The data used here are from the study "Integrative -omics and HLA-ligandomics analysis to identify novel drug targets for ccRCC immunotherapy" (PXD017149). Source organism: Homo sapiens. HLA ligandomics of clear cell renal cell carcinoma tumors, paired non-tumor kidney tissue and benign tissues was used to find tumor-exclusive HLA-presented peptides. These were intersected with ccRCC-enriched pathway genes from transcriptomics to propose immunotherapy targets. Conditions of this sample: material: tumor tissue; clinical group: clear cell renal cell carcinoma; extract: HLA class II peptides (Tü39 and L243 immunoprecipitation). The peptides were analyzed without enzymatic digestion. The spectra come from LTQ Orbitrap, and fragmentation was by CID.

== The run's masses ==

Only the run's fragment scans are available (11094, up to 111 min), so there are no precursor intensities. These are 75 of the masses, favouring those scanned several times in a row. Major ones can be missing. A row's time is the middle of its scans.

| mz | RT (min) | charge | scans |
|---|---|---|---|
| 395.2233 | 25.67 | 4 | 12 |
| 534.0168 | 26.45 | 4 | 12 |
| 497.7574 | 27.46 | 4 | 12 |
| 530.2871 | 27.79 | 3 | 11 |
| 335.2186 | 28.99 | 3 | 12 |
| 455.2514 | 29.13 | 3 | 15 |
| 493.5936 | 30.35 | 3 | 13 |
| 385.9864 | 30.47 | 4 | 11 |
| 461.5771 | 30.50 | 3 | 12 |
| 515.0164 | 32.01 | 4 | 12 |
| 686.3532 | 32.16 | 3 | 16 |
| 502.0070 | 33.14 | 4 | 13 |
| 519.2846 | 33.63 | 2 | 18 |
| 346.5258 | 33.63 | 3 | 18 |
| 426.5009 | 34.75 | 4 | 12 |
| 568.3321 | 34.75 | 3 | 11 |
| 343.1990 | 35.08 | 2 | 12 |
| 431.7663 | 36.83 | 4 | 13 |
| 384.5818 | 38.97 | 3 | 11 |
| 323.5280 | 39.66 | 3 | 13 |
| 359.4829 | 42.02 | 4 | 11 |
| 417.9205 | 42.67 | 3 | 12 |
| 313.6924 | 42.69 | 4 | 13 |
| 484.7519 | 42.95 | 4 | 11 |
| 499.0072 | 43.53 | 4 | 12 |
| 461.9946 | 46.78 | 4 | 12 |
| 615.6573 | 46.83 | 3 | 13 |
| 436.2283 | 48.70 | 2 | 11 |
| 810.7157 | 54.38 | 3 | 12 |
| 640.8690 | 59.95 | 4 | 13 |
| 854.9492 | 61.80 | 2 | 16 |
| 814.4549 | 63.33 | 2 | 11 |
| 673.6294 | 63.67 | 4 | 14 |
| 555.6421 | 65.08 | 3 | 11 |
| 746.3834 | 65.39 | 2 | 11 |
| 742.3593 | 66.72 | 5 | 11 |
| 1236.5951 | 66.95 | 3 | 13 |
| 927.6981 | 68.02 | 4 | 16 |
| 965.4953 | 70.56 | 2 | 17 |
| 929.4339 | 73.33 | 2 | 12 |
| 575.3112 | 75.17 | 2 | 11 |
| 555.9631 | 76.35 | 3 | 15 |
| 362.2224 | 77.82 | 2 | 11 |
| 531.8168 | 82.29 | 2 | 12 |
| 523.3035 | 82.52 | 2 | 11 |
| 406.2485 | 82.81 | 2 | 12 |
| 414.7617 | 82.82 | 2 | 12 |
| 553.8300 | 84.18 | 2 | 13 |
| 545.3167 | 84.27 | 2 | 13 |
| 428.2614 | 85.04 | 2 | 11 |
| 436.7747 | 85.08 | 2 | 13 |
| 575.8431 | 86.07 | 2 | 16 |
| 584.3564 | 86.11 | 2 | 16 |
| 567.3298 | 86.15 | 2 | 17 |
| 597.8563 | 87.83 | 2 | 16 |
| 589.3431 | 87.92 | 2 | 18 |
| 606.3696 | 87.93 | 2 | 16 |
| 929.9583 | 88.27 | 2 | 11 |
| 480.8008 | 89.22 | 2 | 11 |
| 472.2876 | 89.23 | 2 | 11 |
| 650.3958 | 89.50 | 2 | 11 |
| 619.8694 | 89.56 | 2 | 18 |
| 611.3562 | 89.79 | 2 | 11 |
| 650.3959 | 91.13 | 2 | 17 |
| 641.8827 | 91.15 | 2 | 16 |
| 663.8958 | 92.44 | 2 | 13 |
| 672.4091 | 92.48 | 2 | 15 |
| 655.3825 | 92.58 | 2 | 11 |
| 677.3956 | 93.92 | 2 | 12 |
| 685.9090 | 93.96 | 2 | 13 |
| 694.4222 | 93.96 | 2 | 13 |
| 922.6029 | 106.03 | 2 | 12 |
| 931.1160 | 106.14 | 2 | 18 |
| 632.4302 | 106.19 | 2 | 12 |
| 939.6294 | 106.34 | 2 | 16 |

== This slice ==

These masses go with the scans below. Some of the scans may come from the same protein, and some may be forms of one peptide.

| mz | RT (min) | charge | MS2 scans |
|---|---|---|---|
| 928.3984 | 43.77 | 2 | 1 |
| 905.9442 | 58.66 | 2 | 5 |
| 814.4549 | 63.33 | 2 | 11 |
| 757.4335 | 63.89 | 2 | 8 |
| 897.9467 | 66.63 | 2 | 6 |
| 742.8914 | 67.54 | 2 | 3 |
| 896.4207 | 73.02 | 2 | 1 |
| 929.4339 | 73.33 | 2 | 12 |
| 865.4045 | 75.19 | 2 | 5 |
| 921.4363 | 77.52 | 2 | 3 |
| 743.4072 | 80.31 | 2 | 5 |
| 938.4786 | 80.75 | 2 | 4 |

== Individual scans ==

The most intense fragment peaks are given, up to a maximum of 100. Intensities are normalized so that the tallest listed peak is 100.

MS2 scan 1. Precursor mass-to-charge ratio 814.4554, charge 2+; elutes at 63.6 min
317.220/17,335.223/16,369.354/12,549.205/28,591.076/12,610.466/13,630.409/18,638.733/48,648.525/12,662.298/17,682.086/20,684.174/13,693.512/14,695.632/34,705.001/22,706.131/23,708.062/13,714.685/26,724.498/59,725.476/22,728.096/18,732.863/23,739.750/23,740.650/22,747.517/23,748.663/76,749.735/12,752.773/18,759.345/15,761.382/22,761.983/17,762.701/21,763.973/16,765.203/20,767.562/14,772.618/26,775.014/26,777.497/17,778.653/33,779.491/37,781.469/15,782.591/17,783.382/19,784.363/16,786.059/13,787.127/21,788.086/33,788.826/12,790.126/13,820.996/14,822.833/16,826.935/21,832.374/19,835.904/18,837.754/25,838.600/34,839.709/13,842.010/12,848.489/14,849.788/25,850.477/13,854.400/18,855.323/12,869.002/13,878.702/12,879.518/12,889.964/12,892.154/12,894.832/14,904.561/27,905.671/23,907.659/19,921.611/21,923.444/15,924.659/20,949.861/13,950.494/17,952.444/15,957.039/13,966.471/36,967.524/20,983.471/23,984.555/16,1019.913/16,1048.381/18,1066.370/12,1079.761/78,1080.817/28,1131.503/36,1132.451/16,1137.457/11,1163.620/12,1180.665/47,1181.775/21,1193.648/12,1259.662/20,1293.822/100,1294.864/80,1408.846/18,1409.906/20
Proposed sequence: GVIVKINNQLTLDSN
Probability: 0.55
Protein: Apolipoprotein B-100 (APOB, P04114), if the peptide is right
Peaks accounted for: b7 (724.498), b11 (1180.665), y11 (1259.662), b12 (1293.822), b13 (1408.846)

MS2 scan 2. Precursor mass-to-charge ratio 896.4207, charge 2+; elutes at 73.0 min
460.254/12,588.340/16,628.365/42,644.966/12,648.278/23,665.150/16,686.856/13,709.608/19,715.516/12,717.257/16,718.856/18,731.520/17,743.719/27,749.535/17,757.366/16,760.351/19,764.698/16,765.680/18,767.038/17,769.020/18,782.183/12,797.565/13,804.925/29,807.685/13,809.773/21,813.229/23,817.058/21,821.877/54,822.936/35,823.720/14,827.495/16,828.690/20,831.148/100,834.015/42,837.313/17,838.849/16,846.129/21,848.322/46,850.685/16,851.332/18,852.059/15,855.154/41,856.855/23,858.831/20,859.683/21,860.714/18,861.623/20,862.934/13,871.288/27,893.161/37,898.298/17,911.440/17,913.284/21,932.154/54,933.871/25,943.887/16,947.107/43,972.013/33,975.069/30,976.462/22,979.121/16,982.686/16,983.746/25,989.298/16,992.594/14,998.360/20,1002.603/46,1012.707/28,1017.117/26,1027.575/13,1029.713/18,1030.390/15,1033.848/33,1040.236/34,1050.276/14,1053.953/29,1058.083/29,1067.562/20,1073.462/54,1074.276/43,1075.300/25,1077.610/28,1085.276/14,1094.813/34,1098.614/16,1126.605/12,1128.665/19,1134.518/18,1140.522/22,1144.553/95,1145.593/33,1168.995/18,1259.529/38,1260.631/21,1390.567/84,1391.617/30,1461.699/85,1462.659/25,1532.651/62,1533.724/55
Proposed sequence: NEDLRSWTAADMAAQI
Probability: 0.70
Protein: HLA class I histocompatibility antigen, A alpha chain (HLA-A, P04439) (or a close relative), if the peptide is right
Peaks accounted for: y6 (648.278), b15-H2O^2 (821.877), b9 (1073.462), b10 (1144.553), b11 (1259.529), b12 (1390.567), b14 (1532.651)

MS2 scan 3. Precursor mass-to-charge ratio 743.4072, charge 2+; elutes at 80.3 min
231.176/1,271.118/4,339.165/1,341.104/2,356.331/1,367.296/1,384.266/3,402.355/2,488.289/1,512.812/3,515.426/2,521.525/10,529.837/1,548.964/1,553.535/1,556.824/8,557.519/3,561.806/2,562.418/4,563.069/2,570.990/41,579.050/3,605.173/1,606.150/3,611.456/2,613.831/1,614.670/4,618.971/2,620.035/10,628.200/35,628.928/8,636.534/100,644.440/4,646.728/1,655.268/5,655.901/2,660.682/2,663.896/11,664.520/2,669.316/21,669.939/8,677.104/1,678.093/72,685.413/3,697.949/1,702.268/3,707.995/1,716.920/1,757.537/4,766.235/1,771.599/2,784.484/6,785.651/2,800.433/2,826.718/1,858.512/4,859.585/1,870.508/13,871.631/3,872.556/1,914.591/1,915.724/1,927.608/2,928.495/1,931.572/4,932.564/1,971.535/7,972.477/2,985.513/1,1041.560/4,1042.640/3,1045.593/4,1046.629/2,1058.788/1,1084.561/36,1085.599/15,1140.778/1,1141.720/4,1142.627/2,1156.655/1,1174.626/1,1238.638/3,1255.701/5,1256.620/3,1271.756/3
Proposed sequence: VDPENFRLLGNVL
Probability: 0.85
Protein: Hemoglobin subunit beta (HBB, P68871) (or a close relative)
Peaks accounted for: y2 (231.176), b12-NH3^2 (669.316), y7 (784.484), y8 (931.572), y8 iso1 (932.564), y9 (1045.593), b9 (1084.561), y10-H2O (1156.655), y10 (1174.626), b11-NH3 (1238.638), y11 (1271.756)

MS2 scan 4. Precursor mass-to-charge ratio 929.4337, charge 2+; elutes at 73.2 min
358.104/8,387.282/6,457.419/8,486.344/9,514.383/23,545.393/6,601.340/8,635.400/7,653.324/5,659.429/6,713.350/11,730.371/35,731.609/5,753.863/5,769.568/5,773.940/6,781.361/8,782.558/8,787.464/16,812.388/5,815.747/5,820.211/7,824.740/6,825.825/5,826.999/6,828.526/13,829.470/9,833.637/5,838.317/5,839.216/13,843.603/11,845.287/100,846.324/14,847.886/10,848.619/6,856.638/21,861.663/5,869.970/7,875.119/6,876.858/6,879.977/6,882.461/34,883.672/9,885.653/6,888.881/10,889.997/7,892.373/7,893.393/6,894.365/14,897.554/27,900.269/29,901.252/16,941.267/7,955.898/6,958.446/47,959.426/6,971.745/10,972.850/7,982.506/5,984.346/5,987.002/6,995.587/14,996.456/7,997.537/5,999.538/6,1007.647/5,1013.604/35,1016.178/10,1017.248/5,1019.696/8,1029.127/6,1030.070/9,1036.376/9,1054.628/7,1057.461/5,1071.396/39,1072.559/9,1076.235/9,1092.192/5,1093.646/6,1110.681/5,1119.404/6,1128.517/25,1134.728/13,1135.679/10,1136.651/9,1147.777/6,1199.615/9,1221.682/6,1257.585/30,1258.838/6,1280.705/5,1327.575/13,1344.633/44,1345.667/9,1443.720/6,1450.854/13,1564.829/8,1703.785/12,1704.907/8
Proposed sequence: GPPYVSWLIDANHNM(ox)Q
Probability: 0.60
Protein: Endoglin (ENG, P17813), if the peptide is right
Peaks accounted for: y12-H2O^2 (713.350), int PPYVSW (730.371), y7 (845.287), b15-NH3^2 (847.886), b8-H2O (882.461), y8 (958.446), b11 (1199.615), y10 (1257.585), y11-NH3 (1327.575), y11 (1344.633), y12 (1443.720), b14 (1564.829), y14 (1703.785)

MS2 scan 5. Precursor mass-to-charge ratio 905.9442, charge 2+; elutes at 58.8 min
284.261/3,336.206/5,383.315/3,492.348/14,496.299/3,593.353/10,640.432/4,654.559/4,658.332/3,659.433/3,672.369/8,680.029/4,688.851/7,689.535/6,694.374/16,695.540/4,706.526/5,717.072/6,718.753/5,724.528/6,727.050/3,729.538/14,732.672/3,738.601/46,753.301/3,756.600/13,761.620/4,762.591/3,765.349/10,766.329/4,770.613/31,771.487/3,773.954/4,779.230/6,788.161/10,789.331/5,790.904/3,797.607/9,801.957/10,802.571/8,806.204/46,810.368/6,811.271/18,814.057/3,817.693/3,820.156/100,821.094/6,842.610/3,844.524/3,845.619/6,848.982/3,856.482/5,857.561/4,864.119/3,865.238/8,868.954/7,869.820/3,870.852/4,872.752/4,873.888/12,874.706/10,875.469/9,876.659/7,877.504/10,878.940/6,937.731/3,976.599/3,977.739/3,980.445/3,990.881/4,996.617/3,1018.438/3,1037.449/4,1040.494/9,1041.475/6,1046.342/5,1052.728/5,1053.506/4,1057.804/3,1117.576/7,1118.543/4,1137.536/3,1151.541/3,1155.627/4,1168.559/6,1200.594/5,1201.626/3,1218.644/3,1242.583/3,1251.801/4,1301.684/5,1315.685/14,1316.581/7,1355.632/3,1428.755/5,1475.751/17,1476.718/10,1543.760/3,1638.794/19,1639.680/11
Proposed sequence: VPADIFQM(ox)QATTRYPG
Probability: 0.90
Protein: Fibulin-5 (FBLN5, Q9UBX5)
Peaks accounted for: b5 (496.299), y11^2 (658.332), y6 (694.374), y8-H2O (875.469), y9 (1040.494), b10 (1117.576), y10-NH3 (1151.541), y10 (1168.559), b11-H2O (1200.594), b11-NH3 (1201.626), b11 (1218.644), b12-H2O (1301.684), y11 (1315.685), y12 (1428.755), b13 (1475.751), y13 (1543.760), b14 (1638.794)

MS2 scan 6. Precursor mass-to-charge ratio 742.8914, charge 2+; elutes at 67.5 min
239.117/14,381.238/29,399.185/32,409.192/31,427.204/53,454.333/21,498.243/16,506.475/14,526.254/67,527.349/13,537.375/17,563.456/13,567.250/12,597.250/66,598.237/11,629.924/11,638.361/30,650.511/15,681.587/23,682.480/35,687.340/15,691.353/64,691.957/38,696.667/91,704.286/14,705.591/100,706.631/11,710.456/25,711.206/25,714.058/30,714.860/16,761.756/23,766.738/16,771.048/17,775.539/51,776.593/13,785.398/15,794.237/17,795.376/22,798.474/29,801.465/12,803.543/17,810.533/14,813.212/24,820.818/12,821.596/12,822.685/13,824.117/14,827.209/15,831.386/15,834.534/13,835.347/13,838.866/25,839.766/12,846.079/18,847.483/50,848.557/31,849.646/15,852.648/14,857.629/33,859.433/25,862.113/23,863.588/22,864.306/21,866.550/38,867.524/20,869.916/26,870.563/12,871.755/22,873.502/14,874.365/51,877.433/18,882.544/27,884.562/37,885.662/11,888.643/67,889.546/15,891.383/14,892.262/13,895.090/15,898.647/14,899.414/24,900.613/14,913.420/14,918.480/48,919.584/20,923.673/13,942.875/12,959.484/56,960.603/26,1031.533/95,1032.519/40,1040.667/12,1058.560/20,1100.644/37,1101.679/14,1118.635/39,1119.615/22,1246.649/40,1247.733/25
Proposed sequence: (pyro)-QDTVVALHALSKYG
Probability: 0.45
Protein: Alpha-2-macroglobulin (A2M, P01023), if the peptide is right
Peaks accounted for: b5 (526.254), y6 (638.361), b9 (918.480), b10 (1031.533), b10 iso1 (1032.519), y10 (1058.560), b12 (1246.649)

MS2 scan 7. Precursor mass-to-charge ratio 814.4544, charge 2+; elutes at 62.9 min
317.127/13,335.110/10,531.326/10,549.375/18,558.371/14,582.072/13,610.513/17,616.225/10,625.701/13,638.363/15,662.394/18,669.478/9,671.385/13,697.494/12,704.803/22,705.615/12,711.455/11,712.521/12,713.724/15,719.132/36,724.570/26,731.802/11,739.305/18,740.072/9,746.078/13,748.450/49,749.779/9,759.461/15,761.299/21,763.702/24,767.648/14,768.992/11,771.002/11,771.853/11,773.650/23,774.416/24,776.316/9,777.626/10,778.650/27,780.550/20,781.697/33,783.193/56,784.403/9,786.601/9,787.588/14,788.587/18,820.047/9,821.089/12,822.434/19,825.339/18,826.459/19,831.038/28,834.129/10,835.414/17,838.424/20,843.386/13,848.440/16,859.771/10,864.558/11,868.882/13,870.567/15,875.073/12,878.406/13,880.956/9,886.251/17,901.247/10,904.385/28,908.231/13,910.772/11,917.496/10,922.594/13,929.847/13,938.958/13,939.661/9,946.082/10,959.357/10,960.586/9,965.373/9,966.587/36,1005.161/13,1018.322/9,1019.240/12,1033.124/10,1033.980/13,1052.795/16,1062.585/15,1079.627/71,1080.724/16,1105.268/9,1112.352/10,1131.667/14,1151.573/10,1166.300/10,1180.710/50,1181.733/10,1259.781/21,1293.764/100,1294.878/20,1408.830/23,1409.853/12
Proposed sequence: GVIVKINNQLTLDSN
Probability: 0.45
Protein: Apolipoprotein B-100 (APOB, P04114), if the peptide is right
Peaks accounted for: y3 (335.110), b10-H2O^2 (531.326), b14^2 (748.450), b9 (966.587), b10 (1079.627), b11 (1180.710), b11 iso1 (1181.733), b12 (1293.764), b13 (1408.830), b13 iso1 (1409.853)

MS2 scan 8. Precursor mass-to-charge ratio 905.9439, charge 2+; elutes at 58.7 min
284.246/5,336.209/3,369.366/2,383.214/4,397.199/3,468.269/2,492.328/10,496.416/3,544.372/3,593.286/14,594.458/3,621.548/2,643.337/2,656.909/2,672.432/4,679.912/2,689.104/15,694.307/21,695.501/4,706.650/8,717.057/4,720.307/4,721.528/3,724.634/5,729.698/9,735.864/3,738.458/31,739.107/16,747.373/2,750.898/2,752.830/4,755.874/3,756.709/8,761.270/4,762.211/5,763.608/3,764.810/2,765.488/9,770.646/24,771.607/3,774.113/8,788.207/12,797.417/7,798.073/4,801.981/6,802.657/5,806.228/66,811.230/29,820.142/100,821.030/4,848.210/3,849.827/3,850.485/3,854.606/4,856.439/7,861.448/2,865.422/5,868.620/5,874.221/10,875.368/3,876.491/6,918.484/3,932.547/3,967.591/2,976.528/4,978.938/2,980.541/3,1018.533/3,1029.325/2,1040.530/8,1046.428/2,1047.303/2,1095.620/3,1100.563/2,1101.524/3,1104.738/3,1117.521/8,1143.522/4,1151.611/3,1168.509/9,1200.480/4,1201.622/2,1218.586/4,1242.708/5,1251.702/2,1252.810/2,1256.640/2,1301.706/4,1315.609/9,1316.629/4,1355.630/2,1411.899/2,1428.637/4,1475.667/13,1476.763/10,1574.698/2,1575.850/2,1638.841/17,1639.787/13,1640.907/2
Proposed sequence: VPADIFQM(ox)QATTRYPG
Probability: 0.90
Protein: Fibulin-5 (FBLN5, Q9UBX5)
Peaks accounted for: y5 (593.286), b6 (643.337), y7-H2O (747.373), y15^2 (856.439), b10 (1117.521), y10 (1168.509), b11 (1218.586), y11 (1315.609), y11 iso1 (1316.629), y12 (1428.637), b13 (1475.667), b14 (1638.841)

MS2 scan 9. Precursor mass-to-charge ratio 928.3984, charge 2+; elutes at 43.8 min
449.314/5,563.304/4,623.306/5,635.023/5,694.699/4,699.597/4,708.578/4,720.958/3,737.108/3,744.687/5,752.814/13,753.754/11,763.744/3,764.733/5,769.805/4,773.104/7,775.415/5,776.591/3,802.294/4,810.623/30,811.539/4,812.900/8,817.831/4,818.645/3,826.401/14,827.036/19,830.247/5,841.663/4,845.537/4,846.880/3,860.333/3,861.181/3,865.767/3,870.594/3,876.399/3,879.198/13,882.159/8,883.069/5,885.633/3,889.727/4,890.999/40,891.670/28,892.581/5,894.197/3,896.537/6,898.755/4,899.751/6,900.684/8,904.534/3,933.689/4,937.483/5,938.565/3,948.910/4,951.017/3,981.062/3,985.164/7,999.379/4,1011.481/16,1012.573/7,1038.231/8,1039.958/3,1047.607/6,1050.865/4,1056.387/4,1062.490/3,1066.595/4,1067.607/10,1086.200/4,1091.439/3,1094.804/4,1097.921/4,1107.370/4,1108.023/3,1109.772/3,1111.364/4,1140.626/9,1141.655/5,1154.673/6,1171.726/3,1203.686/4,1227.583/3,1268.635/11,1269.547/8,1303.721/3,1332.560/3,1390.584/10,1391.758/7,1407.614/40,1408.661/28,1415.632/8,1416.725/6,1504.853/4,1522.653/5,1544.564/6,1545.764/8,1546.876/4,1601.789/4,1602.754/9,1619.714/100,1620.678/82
Proposed sequence: VHPDYRQDESYNFEG
Probability: 0.90
Protein: Complement C1r subcomponent (C1R, P00736)
Peaks accounted for: b12^2 (752.814), b13-NH3^2 (817.831), b13^2 (826.401), b8 (1011.481), b10 (1227.583), b11 (1390.584), y11 (1407.614), y12 (1522.653), y13 (1619.714)

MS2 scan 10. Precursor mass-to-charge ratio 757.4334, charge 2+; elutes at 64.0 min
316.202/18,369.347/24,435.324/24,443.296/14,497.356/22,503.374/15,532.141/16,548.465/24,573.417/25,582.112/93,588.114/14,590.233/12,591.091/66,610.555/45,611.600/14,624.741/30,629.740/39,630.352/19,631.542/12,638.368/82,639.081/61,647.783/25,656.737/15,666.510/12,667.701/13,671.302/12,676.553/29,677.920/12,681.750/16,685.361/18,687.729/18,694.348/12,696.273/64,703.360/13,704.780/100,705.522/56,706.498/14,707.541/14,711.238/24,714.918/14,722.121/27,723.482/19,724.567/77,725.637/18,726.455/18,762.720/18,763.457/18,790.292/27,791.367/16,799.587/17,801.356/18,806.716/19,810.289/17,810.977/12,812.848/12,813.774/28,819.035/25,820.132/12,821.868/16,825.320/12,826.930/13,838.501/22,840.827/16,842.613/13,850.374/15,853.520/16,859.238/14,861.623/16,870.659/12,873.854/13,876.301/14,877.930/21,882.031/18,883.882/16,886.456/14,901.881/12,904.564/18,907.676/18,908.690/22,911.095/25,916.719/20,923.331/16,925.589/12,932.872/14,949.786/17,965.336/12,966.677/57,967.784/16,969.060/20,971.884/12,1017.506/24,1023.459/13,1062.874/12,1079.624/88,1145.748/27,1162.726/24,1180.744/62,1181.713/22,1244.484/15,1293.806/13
Proposed sequence: GVIVKINNQLTLDS
Probability: 0.90
Protein: Apolipoprotein B-100 (APOB, P04114)
Peaks accounted for: b5 (497.356), b12-H2O^2 (638.368), b8 (838.501), y8-H2O (886.456), y9 (1017.506), b10 (1079.624), b11-H2O (1162.726), b11 (1180.744), b12 (1293.806)

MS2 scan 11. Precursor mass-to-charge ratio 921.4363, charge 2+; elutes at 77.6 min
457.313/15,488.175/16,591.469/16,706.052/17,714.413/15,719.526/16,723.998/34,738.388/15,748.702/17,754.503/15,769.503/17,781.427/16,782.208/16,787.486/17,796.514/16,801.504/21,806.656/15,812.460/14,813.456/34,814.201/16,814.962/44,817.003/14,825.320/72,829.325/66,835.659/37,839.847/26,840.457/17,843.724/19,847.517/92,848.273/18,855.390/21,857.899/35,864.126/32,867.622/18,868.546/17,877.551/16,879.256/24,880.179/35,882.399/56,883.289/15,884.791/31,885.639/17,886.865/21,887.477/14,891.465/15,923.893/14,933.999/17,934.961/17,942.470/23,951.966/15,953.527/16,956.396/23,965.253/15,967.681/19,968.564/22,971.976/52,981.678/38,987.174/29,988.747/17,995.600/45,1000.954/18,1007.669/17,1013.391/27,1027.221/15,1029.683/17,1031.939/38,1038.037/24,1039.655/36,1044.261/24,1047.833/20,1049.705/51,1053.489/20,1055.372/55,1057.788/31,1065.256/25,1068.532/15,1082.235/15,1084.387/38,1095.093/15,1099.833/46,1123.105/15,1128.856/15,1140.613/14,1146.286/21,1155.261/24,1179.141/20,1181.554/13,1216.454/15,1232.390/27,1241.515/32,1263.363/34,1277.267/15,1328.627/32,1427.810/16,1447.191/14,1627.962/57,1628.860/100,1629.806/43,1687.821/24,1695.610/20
Proposed sequence: GPPYVSWLIDANHNMQ
Probability: 0.50
Lower-ranked matches: LAGAEGFPPM(ox)LDIPPDAD (0.15)
Another sequence also explains some of the peaks.
Protein: Endoglin (ENG, P17813), if the peptide is right
Fragments explained for the first candidate: y7 (829.325), b11-H2O (1181.554), y11 (1328.627), y14 (1687.821)

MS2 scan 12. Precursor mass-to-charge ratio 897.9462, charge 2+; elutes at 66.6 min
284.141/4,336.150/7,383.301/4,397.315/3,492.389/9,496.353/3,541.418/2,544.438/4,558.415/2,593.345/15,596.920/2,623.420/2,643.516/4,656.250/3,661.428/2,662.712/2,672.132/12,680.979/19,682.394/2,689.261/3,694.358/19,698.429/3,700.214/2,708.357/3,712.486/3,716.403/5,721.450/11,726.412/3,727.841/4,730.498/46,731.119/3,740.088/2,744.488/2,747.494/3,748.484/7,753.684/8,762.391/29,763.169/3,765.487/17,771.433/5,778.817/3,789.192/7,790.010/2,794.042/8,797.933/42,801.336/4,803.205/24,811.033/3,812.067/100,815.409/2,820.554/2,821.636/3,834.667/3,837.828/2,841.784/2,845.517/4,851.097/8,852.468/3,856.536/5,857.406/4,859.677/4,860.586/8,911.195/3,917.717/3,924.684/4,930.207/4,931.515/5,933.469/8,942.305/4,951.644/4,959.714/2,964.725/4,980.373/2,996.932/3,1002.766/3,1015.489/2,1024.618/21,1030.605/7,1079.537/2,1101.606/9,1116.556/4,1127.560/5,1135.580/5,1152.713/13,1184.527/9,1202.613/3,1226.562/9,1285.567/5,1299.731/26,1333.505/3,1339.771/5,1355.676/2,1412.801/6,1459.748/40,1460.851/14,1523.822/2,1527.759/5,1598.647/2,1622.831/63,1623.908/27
Against scan 5, this peptide measures about 16.00 Da lighter. Shared peaks include scan 5's y6. Moved by the same mass: scan 5's b13 to 1459.748, b14 to 1622.831, y13 to 1527.759.
Proposed sequence: VPADIFQMQATTRYPG
Probability: 0.90
Protein: Fibulin-5 (FBLN5, Q9UBX5)
Peaks accounted for: y3 (336.150), y6 (694.358), b7 (771.433), y10-NH3 (1135.580), b11 (1202.613), b13 (1459.748), y13 (1527.759), b14 (1622.831)

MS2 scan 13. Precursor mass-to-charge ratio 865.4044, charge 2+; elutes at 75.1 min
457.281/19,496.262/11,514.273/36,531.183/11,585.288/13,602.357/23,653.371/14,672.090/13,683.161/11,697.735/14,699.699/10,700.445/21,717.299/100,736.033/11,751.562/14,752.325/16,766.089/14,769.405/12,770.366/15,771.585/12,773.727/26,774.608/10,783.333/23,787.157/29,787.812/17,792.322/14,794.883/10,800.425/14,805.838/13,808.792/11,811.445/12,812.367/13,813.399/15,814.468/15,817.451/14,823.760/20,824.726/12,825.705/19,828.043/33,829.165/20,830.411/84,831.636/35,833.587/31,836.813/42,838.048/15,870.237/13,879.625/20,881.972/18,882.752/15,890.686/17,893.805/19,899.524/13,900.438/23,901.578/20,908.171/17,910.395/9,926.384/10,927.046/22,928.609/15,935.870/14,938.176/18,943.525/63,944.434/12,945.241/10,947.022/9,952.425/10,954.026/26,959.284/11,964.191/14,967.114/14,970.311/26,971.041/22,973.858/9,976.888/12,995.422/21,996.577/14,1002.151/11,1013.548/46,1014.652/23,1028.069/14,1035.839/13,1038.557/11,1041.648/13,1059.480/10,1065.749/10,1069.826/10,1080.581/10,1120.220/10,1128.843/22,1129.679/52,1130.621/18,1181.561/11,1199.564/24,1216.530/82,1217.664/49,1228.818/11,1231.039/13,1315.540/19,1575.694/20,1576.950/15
Proposed sequence: not identified

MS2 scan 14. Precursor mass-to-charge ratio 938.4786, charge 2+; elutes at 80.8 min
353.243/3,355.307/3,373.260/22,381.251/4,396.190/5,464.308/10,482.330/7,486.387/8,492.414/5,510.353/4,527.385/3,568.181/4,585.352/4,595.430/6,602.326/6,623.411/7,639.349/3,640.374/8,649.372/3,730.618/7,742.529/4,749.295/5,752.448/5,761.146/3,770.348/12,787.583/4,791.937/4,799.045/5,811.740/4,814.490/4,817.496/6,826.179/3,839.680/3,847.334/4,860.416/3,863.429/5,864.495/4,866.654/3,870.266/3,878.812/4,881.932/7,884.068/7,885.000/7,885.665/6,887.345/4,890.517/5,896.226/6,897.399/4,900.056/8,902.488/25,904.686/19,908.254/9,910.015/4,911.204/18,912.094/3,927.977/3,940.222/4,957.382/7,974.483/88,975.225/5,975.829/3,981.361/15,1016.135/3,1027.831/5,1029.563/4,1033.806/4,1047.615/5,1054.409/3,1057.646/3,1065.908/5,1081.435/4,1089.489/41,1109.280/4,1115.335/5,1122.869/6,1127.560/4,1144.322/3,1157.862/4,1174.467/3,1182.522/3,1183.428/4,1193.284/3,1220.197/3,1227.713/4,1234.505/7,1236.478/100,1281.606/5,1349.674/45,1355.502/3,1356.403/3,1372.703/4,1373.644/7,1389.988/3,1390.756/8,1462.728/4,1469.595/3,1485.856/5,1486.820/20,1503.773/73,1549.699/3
Proposed sequence: IEGNLIFDPNNYLPKE
Probability: 0.55
Protein: Apolipoprotein B-100 (APOB, P04114), if the peptide is right
Peaks accounted for: b4-H2O (396.190), b6 (640.374), y5 (649.372), y7-NH3 (860.416), y15^2 (881.932), b8 (902.488), y8 (974.483), y9 (1089.489), y11 (1349.674), b12-H2O (1372.703), b12-NH3 (1373.644), y12 (1462.728), b13 (1503.773)

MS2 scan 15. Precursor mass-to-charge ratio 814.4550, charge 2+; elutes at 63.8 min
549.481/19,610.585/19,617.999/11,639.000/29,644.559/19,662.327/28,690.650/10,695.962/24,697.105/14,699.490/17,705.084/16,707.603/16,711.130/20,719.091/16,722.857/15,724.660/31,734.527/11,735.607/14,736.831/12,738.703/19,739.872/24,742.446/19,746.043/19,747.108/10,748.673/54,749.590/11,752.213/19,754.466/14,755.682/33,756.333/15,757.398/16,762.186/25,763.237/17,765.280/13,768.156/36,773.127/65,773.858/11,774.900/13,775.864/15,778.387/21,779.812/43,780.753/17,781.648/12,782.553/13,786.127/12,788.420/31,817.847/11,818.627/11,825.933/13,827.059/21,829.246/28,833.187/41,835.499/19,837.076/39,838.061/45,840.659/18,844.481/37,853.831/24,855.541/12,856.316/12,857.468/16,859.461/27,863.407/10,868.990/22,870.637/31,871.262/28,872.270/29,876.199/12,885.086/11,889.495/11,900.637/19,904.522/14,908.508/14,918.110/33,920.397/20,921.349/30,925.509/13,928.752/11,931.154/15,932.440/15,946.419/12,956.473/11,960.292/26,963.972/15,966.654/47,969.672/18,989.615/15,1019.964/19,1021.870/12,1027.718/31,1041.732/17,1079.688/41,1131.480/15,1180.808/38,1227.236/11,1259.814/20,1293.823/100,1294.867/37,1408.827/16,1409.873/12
Proposed sequence: GVIVKINNQLTLDSN
Probability: 0.55
Protein: Apolipoprotein B-100 (APOB, P04114), if the peptide is right
Peaks accounted for: y6 (662.327), b10 (1079.688), b12 (1293.823), b13 (1408.827)

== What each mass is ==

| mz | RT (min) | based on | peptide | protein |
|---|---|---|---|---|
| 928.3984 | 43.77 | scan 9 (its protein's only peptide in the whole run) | VHPDYRQDESYNFEG | C1R (rests on one peptide) |
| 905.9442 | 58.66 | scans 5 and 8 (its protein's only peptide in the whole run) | VPADIFQM(ox)QATTRYPG | FBLN5 (rests on one peptide) |
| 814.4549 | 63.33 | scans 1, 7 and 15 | GVIVKINNQLTLDSN (uncertain) | APOB, if the peptide is right |
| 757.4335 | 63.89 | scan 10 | GVIVKINNQLTLDS | APOB |
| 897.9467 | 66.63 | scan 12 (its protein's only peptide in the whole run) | VPADIFQMQATTRYPG | FBLN5 (rests on one peptide) |
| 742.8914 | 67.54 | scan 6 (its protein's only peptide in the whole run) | (pyro)-QDTVVALHALSKYG (only a guess) | A2M, if the peptide is right (rests on one peptide) |
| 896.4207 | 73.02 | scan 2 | NEDLRSWTAADMAAQI (uncertain) | HLA-A (or a close relative), if the peptide is right |
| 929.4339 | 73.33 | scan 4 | GPPYVSWLIDANHNM(ox)Q (uncertain) | ENG, if the peptide is right |
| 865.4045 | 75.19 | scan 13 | unknown | - |
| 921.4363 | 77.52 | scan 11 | GPPYVSWLIDANHNMQ (uncertain) | ENG, if the peptide is right |
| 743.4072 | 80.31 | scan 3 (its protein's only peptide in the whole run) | VDPENFRLLGNVL | HBB (or a close relative) (rests on one peptide) |
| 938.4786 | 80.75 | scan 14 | IEGNLIFDPNNYLPKE (uncertain) | APOB, if the peptide is right |